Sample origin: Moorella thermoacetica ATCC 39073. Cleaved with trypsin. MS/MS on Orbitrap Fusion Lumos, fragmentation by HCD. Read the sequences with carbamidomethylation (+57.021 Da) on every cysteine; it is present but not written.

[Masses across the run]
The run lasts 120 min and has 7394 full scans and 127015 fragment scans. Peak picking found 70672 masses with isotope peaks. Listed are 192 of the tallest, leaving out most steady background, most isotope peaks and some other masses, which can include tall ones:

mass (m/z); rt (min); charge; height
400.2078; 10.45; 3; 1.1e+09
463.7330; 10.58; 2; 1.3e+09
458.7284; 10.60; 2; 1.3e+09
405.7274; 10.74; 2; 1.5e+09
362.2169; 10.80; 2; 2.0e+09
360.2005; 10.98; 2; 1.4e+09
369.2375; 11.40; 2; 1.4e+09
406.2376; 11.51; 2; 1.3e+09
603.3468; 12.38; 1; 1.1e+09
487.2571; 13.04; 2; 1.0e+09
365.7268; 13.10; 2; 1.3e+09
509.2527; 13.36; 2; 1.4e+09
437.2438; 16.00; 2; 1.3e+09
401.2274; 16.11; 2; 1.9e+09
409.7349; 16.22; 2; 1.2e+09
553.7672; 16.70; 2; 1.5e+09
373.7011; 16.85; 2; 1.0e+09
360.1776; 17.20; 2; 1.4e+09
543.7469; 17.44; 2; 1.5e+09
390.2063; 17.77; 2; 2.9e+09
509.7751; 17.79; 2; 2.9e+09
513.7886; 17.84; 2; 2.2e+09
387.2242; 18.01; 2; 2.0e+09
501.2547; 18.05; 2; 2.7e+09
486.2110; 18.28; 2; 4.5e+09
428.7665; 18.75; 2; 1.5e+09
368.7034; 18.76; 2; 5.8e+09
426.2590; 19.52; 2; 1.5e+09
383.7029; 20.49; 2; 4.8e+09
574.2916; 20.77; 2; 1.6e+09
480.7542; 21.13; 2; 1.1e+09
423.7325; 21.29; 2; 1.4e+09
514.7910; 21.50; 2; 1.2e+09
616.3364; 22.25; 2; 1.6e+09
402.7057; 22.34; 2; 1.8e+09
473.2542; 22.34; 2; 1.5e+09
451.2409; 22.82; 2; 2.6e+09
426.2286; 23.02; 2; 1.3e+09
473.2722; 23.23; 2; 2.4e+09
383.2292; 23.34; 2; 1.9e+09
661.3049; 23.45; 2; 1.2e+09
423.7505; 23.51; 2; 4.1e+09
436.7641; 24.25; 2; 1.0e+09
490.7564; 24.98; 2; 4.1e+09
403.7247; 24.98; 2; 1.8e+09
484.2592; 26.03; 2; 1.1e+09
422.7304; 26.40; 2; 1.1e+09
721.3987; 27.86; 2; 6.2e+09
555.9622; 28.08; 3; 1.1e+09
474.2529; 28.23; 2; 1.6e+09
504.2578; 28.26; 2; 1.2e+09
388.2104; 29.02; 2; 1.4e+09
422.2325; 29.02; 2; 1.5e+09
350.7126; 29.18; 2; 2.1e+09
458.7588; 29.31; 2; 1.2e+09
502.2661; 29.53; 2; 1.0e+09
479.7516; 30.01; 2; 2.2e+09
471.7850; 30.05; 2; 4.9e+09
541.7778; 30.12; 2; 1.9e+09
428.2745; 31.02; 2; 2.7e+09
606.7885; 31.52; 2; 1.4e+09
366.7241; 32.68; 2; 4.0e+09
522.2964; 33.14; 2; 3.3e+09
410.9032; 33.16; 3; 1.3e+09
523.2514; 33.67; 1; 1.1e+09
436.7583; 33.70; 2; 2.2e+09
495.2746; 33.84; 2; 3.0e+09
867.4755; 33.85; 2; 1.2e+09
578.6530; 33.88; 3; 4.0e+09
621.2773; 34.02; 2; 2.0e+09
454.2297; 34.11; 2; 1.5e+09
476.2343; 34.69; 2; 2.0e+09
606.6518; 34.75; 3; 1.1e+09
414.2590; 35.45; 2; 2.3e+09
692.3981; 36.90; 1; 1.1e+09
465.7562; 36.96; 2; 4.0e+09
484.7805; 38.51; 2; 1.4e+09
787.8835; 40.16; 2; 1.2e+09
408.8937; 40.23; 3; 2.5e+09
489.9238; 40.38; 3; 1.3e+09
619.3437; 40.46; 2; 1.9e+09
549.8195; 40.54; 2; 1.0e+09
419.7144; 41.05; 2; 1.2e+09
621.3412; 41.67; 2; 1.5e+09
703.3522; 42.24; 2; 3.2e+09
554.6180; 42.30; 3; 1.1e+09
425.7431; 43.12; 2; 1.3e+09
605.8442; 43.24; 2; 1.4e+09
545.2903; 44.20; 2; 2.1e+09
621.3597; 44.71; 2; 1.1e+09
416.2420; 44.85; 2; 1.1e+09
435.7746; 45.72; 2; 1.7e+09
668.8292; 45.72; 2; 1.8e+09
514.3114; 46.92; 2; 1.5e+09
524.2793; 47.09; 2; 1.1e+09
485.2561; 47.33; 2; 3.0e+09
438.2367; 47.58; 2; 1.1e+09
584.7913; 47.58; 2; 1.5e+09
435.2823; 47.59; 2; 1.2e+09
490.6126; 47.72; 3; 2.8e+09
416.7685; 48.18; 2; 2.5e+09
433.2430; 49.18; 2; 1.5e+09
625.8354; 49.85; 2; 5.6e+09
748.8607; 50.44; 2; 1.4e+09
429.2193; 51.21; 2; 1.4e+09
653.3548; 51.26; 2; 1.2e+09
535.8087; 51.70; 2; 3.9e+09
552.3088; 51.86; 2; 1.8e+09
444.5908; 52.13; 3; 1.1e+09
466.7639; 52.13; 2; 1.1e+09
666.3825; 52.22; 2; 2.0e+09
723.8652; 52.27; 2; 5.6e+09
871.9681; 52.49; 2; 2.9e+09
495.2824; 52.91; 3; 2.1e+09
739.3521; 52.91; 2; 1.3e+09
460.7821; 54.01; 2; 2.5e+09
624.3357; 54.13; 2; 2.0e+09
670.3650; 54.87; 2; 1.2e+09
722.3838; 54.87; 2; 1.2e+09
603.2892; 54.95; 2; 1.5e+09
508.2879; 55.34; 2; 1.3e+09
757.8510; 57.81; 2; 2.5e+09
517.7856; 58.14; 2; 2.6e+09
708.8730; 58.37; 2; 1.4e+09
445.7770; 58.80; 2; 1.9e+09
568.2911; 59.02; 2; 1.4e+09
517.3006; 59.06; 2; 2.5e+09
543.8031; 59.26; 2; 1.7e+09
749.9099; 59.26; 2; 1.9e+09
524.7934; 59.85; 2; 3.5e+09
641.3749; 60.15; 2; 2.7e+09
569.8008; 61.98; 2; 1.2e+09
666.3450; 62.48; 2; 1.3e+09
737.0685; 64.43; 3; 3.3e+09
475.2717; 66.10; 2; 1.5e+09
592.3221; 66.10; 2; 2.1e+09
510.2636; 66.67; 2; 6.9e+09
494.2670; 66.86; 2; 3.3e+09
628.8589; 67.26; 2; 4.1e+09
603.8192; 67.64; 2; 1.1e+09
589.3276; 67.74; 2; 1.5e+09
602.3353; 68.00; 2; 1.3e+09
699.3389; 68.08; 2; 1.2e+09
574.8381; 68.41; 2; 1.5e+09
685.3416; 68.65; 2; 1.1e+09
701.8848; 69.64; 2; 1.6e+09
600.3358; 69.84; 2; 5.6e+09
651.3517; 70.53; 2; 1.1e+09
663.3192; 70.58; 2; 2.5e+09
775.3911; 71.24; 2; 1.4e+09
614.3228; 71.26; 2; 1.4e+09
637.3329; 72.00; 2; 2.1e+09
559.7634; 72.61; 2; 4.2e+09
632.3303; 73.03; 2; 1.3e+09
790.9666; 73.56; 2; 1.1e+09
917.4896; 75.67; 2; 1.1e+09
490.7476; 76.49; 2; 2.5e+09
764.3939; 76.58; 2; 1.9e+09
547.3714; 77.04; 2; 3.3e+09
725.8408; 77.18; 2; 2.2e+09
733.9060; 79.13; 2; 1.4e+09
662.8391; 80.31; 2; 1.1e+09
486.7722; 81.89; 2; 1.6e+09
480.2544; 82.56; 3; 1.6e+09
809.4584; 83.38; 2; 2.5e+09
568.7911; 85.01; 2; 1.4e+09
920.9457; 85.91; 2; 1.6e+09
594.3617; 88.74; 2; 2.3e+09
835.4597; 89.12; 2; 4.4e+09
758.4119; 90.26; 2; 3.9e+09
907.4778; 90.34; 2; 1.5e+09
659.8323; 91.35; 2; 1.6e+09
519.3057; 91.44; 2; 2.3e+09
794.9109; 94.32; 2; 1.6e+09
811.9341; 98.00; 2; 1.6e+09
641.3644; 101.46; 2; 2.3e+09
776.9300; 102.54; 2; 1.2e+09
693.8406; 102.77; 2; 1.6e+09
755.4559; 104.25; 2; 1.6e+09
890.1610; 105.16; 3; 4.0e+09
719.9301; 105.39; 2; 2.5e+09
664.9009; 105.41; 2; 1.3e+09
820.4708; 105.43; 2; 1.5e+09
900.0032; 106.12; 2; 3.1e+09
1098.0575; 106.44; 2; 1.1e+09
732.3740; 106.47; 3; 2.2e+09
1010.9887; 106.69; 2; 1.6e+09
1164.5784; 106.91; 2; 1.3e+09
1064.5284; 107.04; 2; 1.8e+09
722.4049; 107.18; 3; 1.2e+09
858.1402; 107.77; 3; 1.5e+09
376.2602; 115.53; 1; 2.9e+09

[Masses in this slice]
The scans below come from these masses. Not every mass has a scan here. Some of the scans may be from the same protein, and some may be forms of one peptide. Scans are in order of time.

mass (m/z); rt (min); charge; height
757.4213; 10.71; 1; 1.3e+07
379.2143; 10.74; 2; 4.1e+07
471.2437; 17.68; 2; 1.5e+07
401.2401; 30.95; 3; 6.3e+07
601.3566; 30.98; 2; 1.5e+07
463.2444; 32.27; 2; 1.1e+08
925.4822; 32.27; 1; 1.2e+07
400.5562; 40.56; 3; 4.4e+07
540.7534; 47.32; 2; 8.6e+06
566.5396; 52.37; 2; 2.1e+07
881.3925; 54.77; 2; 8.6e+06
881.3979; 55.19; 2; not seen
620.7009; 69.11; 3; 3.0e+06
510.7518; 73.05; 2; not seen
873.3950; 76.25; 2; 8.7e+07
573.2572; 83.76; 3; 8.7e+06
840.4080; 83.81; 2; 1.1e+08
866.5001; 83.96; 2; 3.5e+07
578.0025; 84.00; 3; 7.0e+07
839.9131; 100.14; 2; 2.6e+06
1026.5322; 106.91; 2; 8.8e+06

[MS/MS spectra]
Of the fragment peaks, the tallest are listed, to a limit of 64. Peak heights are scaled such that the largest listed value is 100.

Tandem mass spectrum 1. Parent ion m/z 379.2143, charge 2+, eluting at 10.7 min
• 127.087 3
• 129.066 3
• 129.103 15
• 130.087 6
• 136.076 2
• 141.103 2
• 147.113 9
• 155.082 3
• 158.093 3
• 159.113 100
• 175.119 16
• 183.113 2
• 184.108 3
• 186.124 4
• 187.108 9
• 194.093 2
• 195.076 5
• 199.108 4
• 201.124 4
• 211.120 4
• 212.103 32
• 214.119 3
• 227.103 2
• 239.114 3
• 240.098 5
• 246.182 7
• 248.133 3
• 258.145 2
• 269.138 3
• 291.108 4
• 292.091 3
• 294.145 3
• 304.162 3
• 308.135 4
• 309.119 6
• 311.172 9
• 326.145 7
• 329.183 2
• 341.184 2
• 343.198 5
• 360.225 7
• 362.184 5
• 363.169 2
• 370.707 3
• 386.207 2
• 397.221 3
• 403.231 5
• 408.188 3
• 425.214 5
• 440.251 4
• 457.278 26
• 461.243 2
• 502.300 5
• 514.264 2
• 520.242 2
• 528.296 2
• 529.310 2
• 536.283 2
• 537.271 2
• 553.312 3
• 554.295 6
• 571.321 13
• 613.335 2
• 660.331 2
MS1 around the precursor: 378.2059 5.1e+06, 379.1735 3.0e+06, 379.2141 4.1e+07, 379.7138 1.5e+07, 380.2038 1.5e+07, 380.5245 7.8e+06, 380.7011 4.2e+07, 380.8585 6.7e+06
Labelled peaks: 159.113 [a2+]; 212.103 [int(NP)]; 457.278 [y4+]; 129.103 [y1-H2O+]; 571.321 [y5+]; 147.113 [y1+]; 187.108 [b2+]; 311.172 [int(VNP)]; 326.145 [int(NPN)]; 360.225 [y3+]; 246.182 [y2+]; 130.087 [y1-NH3+]; 554.295 [y5-NH3+]; 425.214 [int(VNPN)]; 343.198 [y3-NH3+]; 186.124 [int(VN-CO)]; 440.251 [y4-NH3+]; 184.108 [int(NP-CO)]; 214.119 [int(VN)]
Candidate: SVNPNVK
Probability correct: 90%
Close rivals: none

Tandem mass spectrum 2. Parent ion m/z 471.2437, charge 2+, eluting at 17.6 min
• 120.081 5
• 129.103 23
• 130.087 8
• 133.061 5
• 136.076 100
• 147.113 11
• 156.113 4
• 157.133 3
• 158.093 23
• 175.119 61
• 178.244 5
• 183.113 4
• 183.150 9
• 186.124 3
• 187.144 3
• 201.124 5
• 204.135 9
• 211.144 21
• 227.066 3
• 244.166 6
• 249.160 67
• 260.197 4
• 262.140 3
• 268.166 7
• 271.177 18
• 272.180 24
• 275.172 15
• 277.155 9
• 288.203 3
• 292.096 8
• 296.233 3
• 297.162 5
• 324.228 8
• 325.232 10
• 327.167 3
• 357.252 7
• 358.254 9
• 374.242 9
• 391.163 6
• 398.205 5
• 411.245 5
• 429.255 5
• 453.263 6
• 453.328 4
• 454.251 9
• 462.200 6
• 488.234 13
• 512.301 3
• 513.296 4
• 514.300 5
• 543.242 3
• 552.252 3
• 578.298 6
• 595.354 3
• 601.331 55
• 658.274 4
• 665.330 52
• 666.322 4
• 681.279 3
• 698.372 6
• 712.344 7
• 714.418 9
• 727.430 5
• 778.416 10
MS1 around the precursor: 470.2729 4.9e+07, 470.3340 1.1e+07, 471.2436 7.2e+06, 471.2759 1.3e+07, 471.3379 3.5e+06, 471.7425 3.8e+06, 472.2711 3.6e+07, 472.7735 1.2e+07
Labelled peaks: 136.076 [immonium Y]; 249.160 [a2+]; 601.331 [y7-CH4SO+]; 665.330 [y7+]; 129.103 [y1-H2O+]; 275.172 [y3+]; 147.113 [y1+]; 778.416 [y8+]; 204.135 [y2+]; 714.418 [y8-CH4SO+]; 277.155 [b2+]; 374.242 [y4+]; 292.096 [int(SGM[+15.9949])]; 130.087 [y1-NH3+]; 578.298 [y6+]; 391.163 [int(SGM[+15.9949]V)]; 514.300 [y6-CH4SO+]; 186.124 [y2-H2O+]
Candidate: YLSGM[+15.9949]VAGK
Probability correct: 99%
Close rivals: none

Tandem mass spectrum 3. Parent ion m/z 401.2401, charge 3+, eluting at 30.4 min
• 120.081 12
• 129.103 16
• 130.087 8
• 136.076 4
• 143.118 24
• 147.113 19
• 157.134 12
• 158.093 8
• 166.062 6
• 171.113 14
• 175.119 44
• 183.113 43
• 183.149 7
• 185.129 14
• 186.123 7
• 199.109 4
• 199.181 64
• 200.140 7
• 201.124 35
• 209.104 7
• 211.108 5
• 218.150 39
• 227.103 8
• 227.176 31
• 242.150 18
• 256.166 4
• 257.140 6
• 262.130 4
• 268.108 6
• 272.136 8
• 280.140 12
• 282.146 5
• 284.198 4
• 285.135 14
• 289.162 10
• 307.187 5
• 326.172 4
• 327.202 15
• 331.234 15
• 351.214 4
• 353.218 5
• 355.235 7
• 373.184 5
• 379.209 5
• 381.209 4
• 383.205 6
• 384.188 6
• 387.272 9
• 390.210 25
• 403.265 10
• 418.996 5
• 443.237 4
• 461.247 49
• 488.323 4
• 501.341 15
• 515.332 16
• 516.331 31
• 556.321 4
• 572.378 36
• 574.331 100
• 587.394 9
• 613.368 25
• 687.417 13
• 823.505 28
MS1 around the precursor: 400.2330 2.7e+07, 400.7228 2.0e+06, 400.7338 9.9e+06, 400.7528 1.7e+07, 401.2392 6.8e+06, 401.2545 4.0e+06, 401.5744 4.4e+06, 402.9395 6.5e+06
Labelled peaks: 175.119 [y1+]; 823.505 [y7+]; 613.368 [y5+]; 143.118 [a2+]; 242.150 [b3+]; 171.113 [b2+]; 387.272 [y3+]; 158.093 [y1-NH3+]; 379.209 [b4+]; 307.187 [y5++]; 351.214 [a4+]
Candidate: VAAHPIPEVIR
Probability correct: 99%
Close rivals: none

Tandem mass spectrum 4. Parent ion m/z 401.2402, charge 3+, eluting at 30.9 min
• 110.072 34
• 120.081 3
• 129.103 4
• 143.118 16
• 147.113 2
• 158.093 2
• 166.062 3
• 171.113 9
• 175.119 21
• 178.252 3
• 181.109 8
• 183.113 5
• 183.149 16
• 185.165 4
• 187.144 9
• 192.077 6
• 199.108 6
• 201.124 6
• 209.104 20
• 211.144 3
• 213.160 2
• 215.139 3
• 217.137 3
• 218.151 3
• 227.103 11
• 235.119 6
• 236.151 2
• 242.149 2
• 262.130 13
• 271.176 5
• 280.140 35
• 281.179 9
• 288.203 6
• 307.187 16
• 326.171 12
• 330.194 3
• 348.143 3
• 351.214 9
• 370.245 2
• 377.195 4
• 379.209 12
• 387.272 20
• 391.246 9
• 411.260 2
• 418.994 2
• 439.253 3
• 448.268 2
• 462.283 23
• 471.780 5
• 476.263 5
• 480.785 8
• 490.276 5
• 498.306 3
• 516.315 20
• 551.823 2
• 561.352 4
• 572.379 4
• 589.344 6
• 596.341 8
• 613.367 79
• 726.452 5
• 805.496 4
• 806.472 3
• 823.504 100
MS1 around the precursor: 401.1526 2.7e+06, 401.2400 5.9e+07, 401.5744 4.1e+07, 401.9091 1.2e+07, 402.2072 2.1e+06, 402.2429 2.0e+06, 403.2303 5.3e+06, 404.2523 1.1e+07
Same precursor as scan 3 and at about the same time. Shared peaks include scan 3's b2+, b3+, b4+, y1+, y3+, y5+, y5++ and y7+.
Labelled peaks: 823.504 [y7+]; 613.367 [y5+]; 280.140 [int(AAH)]; 110.072 [immonium H]; 175.119 [y1+]; 516.315 [y4+]; 387.272 [y3+]; 209.104 [int(AH)]; 307.187 [y5++]; 143.118 [a2+]; 183.149 [int(PI-CO)]; 379.209 [b4+]; 326.171 [int(PEV)]; 227.103 [int(PE)]; 351.214 [a4+]; 171.113 [b2+]; 181.109 [int(AH-CO)]; 596.341 [y5-NH3+]; 480.785 [y8++]; 288.203 [y2+]; 235.119 [int(HP)]; 199.108 [int(PE-CO)]; 589.344 [b6+]; 476.263 [b5+]; 471.780 [y8-H2O++]; 726.452 [y6+]; 271.176 [y2-NH3+]; 185.165 [int(VI-CO)]; 561.352 [a6+]; 805.496 [y7-H2O+]; 377.195 [int(AAHP)]; 439.253 [int(IPEV)]; 211.144 [int(PI)]; 498.306 [y4-H2O+]; 806.472 [y7-NH3+]; 242.149 [b3+]; 551.823 [y10++]; 213.160 [int(VI)]; 158.093 [y1-NH3+]; 370.245 [y3-NH3+]; 448.268 [a5+]
Candidate: VAAHPIPEVIR
Probability correct: 99%
Close rivals: none

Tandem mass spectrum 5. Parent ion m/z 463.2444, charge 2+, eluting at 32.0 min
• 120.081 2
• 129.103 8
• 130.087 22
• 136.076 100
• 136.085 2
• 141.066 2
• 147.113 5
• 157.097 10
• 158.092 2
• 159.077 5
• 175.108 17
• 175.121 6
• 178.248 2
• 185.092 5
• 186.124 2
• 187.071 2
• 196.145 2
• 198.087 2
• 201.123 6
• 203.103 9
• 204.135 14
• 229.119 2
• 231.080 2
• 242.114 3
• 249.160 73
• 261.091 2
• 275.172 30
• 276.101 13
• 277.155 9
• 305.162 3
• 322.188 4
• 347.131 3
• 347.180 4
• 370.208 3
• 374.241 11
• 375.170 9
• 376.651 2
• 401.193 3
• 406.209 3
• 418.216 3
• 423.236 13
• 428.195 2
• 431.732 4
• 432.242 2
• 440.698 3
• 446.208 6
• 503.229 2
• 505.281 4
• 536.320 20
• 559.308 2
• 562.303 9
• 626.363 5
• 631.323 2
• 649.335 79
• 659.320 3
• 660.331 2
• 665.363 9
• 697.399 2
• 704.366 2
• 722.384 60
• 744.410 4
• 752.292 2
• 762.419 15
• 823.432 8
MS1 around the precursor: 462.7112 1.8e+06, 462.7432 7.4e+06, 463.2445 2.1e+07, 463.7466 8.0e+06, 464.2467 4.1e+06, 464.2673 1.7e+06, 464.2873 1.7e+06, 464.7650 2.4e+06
Relative to scan 2, the neutral mass is about 16.00 Da lighter. Recurring here: that scan's b2+, y1+, y2+, y3+ and y4+. Shifted by that mass: scan 2's y6+ to 562.303, y7+ to 649.335, y8+ to 762.419.
Labelled peaks: 136.076 [immonium Y]; 649.335 [y7+]; 249.160 [a2+]; 275.172 [y3+]; 130.087 [y1-NH3+]; 762.419 [y8+]; 204.135 [y2+]; 276.101 [int(SGM)]; 374.241 [y4+]; 562.303 [y6+]; 375.170 [int(SGMV)]; 277.155 [b2+]; 129.103 [y1-H2O+]; 201.123 [int(LS)]; 147.113 [y1+]; 744.410 [y8-H2O+]; 505.281 [y5+]; 186.124 [y2-H2O+]; 631.323 [y7-H2O+]
Candidate: YLSGMVAGK
Probability correct: 99%
Close rivals: none
Probably mixed in: TTGEITFR, charge 2, m/z 462.74; its peaks: 175.121 [y1+]; 203.103 [b2+]; 322.188 [y2+]; 423.236 [y3+]; 536.320 [y4+]; 665.363 [y5+]; 722.384 [y6+]; 823.432 [y7+]

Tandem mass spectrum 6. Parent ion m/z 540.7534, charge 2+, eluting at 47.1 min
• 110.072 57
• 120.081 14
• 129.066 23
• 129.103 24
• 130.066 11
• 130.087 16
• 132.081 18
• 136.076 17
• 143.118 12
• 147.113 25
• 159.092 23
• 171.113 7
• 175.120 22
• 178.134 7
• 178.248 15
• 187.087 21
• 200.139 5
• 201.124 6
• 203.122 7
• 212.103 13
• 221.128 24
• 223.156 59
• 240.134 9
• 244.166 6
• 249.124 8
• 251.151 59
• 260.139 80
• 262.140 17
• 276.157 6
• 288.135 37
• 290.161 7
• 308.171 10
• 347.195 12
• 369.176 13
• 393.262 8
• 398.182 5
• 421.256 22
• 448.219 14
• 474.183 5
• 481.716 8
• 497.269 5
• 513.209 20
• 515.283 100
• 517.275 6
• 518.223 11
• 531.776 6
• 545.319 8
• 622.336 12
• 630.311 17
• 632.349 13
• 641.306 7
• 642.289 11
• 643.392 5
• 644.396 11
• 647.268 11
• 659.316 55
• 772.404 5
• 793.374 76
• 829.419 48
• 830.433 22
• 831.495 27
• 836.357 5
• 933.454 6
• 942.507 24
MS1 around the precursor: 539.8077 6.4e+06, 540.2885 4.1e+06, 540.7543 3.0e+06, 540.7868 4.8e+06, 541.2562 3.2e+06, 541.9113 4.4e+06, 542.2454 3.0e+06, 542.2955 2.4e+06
Labelled peaks: 515.283 [y5+]; 260.139 [a2+]; 793.374 [y7+]; 288.135 [b2+]; 147.113 [y1+]; 129.103 [y1-H2O+]; 159.092 [immonium W]; 136.076 [immonium Y]; 630.311 [y6+]; 130.087 [y1-NH3+]; 369.176 [int(PAAE)]; 347.195 [y3+]; 240.134 [int(PAA)]; 481.716 [y8-NH3++]; 276.157 [y2+]; 497.269 [y5-H2O+]
Candidate: TWYDPAAEK
Probability correct: 99%
Close rivals: none

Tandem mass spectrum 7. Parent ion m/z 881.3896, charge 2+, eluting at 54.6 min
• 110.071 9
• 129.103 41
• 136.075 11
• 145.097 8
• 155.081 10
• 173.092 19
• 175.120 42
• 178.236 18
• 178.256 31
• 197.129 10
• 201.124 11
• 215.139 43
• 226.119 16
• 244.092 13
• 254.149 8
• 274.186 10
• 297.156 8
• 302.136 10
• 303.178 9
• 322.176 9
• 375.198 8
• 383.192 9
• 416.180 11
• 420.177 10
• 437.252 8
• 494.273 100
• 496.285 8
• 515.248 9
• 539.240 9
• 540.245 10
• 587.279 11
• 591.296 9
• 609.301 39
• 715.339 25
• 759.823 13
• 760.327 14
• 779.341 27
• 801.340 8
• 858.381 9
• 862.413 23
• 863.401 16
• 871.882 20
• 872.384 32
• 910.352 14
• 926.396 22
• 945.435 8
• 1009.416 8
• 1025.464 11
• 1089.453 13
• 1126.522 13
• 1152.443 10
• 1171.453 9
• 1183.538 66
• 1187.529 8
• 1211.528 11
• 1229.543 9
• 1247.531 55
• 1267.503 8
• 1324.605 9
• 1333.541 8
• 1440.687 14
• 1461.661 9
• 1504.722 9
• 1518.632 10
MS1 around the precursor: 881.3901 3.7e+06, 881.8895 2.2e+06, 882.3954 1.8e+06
Labelled peaks: 1183.538 [y11-CH4SO+]; 1247.531 [y11+]; 175.120 [y1+]; 872.384 [p-H2O++]; 779.341 [y7+]; 715.339 [y7-CH4SO+]; 926.396 [y8+]; 173.092 [b2+]; 1126.522 [y10-CH4SO+]; 1089.453 [y9+]; 416.180 [b4+]; 587.279 [y5-CH4SO+]; 1025.464 [y9-CH4SO+]; 136.075 [immonium Y]; 155.081 [b2-H2O+]; 302.136 [b3+]; 1229.543 [y11-H2O+]; 515.248 [b5+]; 145.097 [a2+]; 375.198 [y3+]
Candidate: TAENVGTYFGAM[+15.9949]EEAR
Probability correct: 99%
Close rivals: none

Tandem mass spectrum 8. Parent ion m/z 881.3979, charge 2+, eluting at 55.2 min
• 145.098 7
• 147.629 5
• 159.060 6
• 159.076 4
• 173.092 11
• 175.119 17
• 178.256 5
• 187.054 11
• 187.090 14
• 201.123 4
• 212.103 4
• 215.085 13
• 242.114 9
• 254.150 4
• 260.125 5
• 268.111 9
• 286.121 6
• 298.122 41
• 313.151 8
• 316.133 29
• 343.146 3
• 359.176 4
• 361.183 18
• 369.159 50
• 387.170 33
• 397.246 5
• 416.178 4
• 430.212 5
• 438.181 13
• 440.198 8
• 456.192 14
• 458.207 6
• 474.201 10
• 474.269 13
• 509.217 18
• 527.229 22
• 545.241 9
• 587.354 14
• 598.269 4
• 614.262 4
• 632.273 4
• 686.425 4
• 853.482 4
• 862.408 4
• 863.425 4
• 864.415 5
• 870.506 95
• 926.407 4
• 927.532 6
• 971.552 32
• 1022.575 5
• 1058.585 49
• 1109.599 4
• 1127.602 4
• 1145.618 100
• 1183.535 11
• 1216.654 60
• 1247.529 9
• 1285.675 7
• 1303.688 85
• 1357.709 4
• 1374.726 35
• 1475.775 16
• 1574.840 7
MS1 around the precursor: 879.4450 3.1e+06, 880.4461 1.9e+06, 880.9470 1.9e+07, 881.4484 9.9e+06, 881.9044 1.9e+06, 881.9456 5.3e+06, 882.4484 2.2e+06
The same precursor as scan 7. Recurring here: that scan's b2+, b4+, y1+, y8+ and y11+.
Labelled peaks: 175.119 [y1+]; 173.092 [b2+]; 1183.535 [y11-CH4SO+]; 1247.529 [y11+]; 545.241 [y9++]; 145.098 [a2+]; 926.407 [y8+]; 862.408 [y8-CH4SO+]; 416.178 [b4+]
Candidate: TAENVGTYFGAM[+15.9949]EEAR
Probability correct: 90%
Close rivals: none

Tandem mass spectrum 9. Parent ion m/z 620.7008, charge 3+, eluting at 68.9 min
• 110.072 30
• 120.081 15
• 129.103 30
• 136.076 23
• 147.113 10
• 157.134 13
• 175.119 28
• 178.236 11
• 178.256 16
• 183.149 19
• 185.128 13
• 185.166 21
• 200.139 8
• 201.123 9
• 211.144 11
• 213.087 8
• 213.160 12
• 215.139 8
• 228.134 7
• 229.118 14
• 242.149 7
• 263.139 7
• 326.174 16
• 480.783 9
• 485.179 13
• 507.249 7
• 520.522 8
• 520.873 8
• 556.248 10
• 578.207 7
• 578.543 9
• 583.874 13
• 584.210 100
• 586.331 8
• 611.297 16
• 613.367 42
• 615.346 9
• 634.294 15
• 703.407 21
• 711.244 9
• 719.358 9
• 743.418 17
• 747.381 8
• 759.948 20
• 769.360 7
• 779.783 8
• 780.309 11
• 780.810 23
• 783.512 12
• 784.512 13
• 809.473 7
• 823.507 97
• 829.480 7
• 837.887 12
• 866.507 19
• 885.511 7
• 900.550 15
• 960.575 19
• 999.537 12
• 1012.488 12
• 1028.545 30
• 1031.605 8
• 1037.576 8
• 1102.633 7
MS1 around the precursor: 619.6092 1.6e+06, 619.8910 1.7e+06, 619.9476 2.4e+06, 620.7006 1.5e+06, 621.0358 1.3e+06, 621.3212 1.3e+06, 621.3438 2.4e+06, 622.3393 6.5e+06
Against scan 4, the neutral mass is about 658.38 Da heavier. Shared peaks include that scan's y1+, y5+, y7+ and y8++. Moved by the same mass: scan 4's b2+ to 829.480 (b8+ here), b4+ to 1037.576 (b10+ here).
Labelled peaks: 823.507 [y7+]; 613.367 [y5+]; 110.072 [immonium H]; 175.119 [y1+]; 703.407 [y13++]; 759.948 [y14++]; 866.507 [y16++]; 960.575 [y8+]; 326.174 [int(PEV)]; 120.081 [immonium F]; 480.783 [y8++]; 1037.576 [b10+]; 1031.605 [y9+]; 809.473 [y15++]; 242.149 [int(VAA)]; 1102.633 [y10+]; 829.480 [b8+]
Candidate: KNVLGFVAAHPIPEVIR
Probability correct: 99%
Close rivals: none

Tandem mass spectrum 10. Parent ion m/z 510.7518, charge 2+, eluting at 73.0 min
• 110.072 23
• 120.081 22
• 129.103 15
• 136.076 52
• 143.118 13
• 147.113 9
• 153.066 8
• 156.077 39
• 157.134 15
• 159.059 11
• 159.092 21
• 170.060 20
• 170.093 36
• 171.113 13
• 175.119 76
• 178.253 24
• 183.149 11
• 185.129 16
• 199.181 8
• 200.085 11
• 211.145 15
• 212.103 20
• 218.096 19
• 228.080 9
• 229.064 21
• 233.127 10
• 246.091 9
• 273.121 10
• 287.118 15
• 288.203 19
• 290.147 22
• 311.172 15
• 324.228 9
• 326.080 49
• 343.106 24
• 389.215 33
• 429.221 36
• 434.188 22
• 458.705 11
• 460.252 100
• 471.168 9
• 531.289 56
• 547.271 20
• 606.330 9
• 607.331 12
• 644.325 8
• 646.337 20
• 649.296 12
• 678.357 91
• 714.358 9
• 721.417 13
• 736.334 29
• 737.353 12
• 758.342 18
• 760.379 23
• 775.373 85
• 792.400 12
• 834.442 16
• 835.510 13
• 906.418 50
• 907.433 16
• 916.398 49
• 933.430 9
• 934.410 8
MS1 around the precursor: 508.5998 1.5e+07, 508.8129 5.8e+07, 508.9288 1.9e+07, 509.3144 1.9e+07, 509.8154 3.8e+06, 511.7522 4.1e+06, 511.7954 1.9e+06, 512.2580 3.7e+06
Labelled peaks: 136.076 [immonium Y]; 156.077 [y1+]; 429.221 [y7++]; 110.072 [immonium H]; 760.379 [y6+]; 434.188 [y3+]; 120.081 [immonium F]; 547.271 [y4+]; 646.337 [y5+]; 287.118 [y2+]; 233.127 [a2+]
Candidate: YPNVIFMH
Probability correct: 98%
Close rivals: none

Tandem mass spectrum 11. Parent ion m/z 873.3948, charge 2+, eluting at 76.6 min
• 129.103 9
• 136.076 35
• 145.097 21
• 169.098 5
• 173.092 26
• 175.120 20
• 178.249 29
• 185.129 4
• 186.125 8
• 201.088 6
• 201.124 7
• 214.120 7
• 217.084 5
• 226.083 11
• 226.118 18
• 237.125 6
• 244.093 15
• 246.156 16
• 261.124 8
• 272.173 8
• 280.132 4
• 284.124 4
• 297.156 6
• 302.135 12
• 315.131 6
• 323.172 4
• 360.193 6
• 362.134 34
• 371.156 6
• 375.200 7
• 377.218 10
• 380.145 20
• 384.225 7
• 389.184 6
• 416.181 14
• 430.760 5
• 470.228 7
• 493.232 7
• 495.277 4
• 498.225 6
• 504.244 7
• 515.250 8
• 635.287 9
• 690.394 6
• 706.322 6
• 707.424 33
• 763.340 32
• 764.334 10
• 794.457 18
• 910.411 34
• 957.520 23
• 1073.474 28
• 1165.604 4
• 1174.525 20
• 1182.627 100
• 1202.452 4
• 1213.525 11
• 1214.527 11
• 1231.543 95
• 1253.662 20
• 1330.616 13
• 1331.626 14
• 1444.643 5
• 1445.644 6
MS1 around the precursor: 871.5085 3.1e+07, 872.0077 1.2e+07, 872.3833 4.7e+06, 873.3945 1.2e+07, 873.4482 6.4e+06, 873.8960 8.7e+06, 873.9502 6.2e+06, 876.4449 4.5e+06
Relative to scan 7, this peptide measures about 15.99 Da lighter. The peaks in common include that scan's b2+, b3+, b4+, b5+, y1+ and y3+. Shifted by that mass: scan 7's y7+ to 763.340, y8+ to 910.411, y9+ to 1073.474, y11+ to 1231.543.
Labelled peaks: 1231.543 [y11+]; 136.076 [immonium Y]; 910.411 [y8+]; 763.340 [y7+]; 1073.474 [y9+]; 173.092 [b2+]; 145.097 [a2+]; 1174.525 [y10+]; 175.120 [y1+]; 246.156 [y2+]; 244.093 [int(EN)]; 1331.626 [y12+ 13C]; 416.181 [b4+]; 1330.616 [y12+]; 302.135 [b3+]; 226.083 [int(EN-H2O)]; 1214.527 [y11-NH3+]; 1213.525 [y11-H2O+]; 635.287 [y5+]; 186.125 [int(NV-CO)]; 515.250 [b5+]; 375.200 [y3+]; 504.244 [y4+]; 214.120 [int(NV)]; 315.131 [int(AEN)]; 1445.644 [y13+ 13C]; 201.088 [int(AE)]; 706.322 [y6+]; 498.225 [b5-NH3+]; 1444.643 [y13+]; 284.124 [b3-H2O+]
Candidate: TAENVGTYFGAMEEAR
Probability correct: 99%
Close rivals: none
Probably mixed in: DTYLAPQYSPPQLPR, charge 2, m/z 873.45; its peaks: 217.084 [b2+]; 272.173 [y2+]; 380.145 [b3+]; 493.232 [b4+]; 707.424 [y6+]; 794.457 [y7+]; 957.520 [y8+]; 1182.627 [y10+]; 1253.662 [y11+]

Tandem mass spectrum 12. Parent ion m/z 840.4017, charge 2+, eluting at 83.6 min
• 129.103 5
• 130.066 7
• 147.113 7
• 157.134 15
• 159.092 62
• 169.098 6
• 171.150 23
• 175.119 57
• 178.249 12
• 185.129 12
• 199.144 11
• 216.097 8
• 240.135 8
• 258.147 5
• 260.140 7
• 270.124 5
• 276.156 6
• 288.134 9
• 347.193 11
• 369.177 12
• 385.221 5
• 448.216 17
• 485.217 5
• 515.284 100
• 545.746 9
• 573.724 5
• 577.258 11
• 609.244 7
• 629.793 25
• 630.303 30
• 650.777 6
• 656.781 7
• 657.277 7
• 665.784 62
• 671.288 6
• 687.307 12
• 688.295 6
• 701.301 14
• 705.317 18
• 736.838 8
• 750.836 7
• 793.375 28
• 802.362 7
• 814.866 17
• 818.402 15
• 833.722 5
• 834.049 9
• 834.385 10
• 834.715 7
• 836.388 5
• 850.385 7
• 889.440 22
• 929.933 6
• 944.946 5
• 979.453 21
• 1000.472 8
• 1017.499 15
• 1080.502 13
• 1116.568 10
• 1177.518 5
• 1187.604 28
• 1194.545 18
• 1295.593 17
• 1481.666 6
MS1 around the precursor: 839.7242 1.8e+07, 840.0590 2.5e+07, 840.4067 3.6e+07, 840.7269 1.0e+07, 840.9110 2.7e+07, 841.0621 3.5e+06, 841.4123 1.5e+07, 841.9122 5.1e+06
Compared with scan 6, the neutral mass is about 599.30 Da heavier. Recurring here: scan 6's y1+, y2+, y3+, y5+ and y7+.
Labelled peaks: 515.284 [y5+]; 159.092 [immonium W]; 793.375 [y7+]; 171.150 [a2+]; 979.453 [y8+]; 1194.545 [y10+]; 1295.593 [y11+]; 1080.502 [y9+]; 369.177 [int(PAAE)]; 199.144 [b2+]; 347.193 [y3+]; 240.135 [int(PAA)]; 147.113 [y1+]; 1481.666 [y12+]; 276.156 [y2+]; 1177.518 [y10-NH3+]; 258.147 [y2-H2O+]; 129.103 [y1-H2O+]; 385.221 [b3+]
Candidate: VVWTNTWYDPAAEK
Probability correct: 90%
Close rivals: none

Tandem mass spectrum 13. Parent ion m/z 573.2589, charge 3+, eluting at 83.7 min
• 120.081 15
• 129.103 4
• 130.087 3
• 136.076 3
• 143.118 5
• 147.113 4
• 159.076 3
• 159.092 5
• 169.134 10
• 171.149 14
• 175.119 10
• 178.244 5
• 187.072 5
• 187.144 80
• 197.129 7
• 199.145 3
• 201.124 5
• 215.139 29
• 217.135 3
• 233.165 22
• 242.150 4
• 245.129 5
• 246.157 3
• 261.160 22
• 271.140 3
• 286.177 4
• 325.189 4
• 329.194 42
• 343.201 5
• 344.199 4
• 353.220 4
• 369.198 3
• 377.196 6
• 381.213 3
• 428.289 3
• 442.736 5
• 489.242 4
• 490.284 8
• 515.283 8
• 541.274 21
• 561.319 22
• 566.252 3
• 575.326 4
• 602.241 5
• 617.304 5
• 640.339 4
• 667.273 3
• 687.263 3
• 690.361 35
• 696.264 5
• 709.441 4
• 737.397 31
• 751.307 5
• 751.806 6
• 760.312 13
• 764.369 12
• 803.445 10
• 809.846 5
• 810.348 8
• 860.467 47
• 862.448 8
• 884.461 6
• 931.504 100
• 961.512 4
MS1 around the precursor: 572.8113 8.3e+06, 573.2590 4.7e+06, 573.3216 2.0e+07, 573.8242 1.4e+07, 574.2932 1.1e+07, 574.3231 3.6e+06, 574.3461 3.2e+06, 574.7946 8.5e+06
Labelled peaks: 171.149 [a2+]; 760.312 [y12++]; 810.348 [y13++ 13C]; 515.283 [y5+]; 751.806 [y12-NH3++]; 809.846 [y13++]; 751.307 [y12-H2O++]; 159.092 [immonium W]; 147.113 [y1+]; 129.103 [y1-H2O+]; 130.087 [y1-NH3+]; 136.076 [immonium Y]; 199.145 [b2+]; 667.273 [y11++]
Candidate: VVWTNTWYDPAAEK + a potassium ion in place of a proton (+37.956 Da) (site open)
Probability correct: 30%
Close rivals: none

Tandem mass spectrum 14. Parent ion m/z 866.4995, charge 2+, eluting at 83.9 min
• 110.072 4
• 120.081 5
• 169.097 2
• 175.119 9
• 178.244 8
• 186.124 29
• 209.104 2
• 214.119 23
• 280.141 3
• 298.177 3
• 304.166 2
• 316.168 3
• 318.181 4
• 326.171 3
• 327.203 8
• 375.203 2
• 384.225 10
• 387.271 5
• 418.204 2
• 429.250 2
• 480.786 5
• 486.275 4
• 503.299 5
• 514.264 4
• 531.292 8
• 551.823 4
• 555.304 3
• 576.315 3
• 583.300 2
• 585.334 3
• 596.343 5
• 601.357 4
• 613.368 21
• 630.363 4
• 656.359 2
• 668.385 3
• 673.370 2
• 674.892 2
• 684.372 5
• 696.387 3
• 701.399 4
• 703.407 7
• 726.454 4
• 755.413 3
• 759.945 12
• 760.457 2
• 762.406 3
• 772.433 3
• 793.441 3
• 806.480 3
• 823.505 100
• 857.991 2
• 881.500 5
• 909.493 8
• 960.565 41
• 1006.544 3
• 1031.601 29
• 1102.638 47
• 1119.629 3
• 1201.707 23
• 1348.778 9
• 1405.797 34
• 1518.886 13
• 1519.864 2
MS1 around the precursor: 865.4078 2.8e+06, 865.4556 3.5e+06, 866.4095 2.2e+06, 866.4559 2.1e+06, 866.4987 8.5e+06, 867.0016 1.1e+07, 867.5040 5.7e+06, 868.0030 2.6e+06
Relative to scan 9, the neutral mass is about 128.10 Da lighter. Recurring here: that scan's y5+, y7+, y8+, y8++, y9+, y10+, y13++ and y14++. Moved by the same mass: scan 9's b8+ to 701.399 (b7+ here), b10+ to 909.493 (b9+ here).
Labelled peaks: 823.505 [y7+]; 1102.638 [y10+]; 960.565 [y8+]; 1405.797 [y13+]; 1031.601 [y9+]; 186.124 [a2+]; 1201.707 [y11+]; 214.119 [b2+]; 613.368 [y5+]; 1518.886 [y14+]; 759.945 [y14++]; 384.225 [b4+]; 175.119 [y1+]; 1348.778 [y12+]; 909.493 [b9+]; 327.203 [b3+]; 531.292 [b5+]; 703.407 [y13++]; 503.299 [a5+]; 387.271 [y3+]; 596.343 [y5-NH3+]; 480.786 [y8++]; 684.372 [b7-NH3+]; 120.081 [immonium F]; 881.500 [a9+]; 110.072 [immonium H]; 514.264 [b5-NH3+]; 318.181 [int(LGF)]; 551.823 [y10++]; 601.357 [y11++]; 630.363 [b6+]; 701.399 [b7+]; 726.454 [y6+]; 772.433 [b8+]; 806.480 [y7-NH3+]; 755.413 [b8-NH3+]; 326.171 [int(PEV)]; 280.141 [int(AAH)]; 1119.629 [b11+]; 1006.544 [b10+]; 857.991 [p-NH3++]; 304.166 [int(GFV)]; 673.370 [b13++]; 674.892 [y12++]; 375.203 [int(GFVA)]; 209.104 [int(AH)]
Candidate: NVLGFVAAHPIPEVIR
Probability correct: 99%
Close rivals: none

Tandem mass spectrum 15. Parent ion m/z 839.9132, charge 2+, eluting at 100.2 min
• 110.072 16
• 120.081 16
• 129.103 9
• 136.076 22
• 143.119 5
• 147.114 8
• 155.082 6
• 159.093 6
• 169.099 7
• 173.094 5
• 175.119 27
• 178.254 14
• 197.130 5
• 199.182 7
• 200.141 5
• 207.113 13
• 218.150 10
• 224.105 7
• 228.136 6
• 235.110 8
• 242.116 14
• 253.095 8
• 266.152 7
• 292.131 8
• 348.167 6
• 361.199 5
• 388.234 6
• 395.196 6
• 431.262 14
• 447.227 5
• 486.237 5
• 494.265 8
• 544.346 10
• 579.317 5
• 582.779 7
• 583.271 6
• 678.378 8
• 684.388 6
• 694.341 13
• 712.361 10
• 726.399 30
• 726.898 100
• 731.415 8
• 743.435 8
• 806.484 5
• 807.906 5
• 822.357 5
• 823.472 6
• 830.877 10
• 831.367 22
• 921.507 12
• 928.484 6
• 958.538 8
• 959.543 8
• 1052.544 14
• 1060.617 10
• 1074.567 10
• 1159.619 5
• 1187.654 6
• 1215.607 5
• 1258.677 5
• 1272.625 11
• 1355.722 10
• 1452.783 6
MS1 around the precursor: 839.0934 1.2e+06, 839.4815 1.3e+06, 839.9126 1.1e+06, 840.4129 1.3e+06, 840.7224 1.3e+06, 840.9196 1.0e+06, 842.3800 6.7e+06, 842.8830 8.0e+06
Labelled peaks: 136.076 [immonium Y]; 120.081 [immonium F]; 431.262 [y4+]; 1052.544 [y9+]; 242.116 [b3-H2O+]; 921.507 [y8+]; 1272.625 [y11+]; 544.346 [y5+]; 218.150 [y2+]; 129.103 [y1-H2O+]; 147.114 [y1+]; 292.131 [int(SFG)]; 155.082 [b2-H2O+]; 1215.607 [y10+]; 806.484 [y7+]; 200.141 [y2-H2O+]; 173.094 [b2+]
Candidate: ATSFGYMDYVINVAK
Probability correct: 99%
Close rivals: none

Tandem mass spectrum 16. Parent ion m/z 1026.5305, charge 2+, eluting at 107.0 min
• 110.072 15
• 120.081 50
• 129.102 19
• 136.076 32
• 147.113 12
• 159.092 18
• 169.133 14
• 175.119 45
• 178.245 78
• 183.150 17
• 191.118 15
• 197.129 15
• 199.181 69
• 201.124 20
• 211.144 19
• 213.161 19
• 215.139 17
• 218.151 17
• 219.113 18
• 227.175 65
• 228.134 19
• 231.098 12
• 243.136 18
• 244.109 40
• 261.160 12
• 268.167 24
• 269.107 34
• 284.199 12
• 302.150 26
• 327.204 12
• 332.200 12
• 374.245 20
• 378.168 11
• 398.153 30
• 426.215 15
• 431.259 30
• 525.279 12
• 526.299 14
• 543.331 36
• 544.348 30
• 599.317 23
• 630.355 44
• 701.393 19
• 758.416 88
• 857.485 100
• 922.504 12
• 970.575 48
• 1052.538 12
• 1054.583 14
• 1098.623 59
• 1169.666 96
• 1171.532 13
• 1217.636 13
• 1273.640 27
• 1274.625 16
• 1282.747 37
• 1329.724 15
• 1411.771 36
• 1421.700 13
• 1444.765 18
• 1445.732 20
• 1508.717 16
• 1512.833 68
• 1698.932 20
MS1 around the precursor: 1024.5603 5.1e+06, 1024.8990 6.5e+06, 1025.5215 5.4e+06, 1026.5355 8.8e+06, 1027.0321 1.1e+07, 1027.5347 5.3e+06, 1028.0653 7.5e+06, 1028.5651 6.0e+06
Compared with scan 15, this peptide measures about 373.23 Da heavier. The peaks in common include that scan's y1+, y2+, y4+, y5+ and y9+.
Labelled peaks: 199.181 [a2+]; 227.175 [b2+]; 120.081 [immonium F]; 136.076 [immonium Y]; 431.259 [y4+]; 544.348 [y5+]; 374.245 [b3+]; 201.124 [y2-NH3+]; 129.102 [y1-H2O+]; 218.151 [y2+]; 1508.717 [b13+]; 332.200 [int(IFA)]; 1052.538 [y9+]; 147.113 [y1+]; 327.204 [int(VIN)]; 378.168 [int(DYV)]
Candidate: IIFATSFGYMDYVINVAK
Probability correct: 90%
Close rivals: none

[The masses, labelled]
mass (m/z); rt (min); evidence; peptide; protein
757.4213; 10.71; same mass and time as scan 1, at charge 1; SVNPNVK; Nucleoside-binding protein (Q2RH38)
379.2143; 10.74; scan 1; SVNPNVK; Nucleoside-binding protein (Q2RH38)
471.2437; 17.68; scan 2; YLSGM[+15.9949]VAGK; Nucleoside-binding protein (Q2RH38)
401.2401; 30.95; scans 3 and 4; VAAHPIPEVIR; Nucleoside-binding protein (Q2RH38)
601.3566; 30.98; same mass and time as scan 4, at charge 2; VAAHPIPEVIR; Nucleoside-binding protein (Q2RH38)
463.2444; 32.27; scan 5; YLSGMVAGK; Nucleoside-binding protein (Q2RH38)
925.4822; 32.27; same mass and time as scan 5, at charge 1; YLSGMVAGK; Nucleoside-binding protein (Q2RH38)
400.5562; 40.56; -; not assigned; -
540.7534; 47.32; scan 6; TWYDPAAEK; Nucleoside-binding protein (Q2RH38)
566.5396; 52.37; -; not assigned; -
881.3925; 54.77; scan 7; TAENVGTYFGAM[+15.9949]EEAR; Nucleoside-binding protein (Q2RH38)
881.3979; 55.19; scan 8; TAENVGTYFGAM[+15.9949]EEAR; Nucleoside-binding protein (Q2RH38)
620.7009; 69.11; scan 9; KNVLGFVAAHPIPEVIR; Nucleoside-binding protein (Q2RH38)
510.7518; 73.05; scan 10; YPNVIFMH; Nucleoside-binding protein (Q2RH38)
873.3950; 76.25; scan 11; TAENVGTYFGAMEEAR; Nucleoside-binding protein (Q2RH38)
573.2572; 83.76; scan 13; VVWTNTWYDPAAEK, carrying a potassium ion in place of a proton (+37.956 Da) at an undetermined site (only a guess); Nucleoside-binding protein (Q2RH38), if the peptide is right
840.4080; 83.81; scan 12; VVWTNTWYDPAAEK; Nucleoside-binding protein (Q2RH38)
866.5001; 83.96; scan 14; NVLGFVAAHPIPEVIR; Nucleoside-binding protein (Q2RH38)
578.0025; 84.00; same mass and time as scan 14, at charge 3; NVLGFVAAHPIPEVIR; Nucleoside-binding protein (Q2RH38)
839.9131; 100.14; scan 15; ATSFGYMDYVINVAK; Nucleoside-binding protein (Q2RH38)
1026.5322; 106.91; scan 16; IIFATSFGYMDYVINVAK; Nucleoside-binding protein (Q2RH38)

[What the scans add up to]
- Scans 1, 2, 3, 4, 5, 6, 7, 8, 9, 10, 11, 12, 14, 15 and 16: 11 peptides of Nucleoside-binding protein (Moth_1953, Q2RH38). These scans cover residues 105-122, 124-131, 137-161, 165-181, 192-198 and 201-214 of its 373 residues. Scan 13 may belong here too.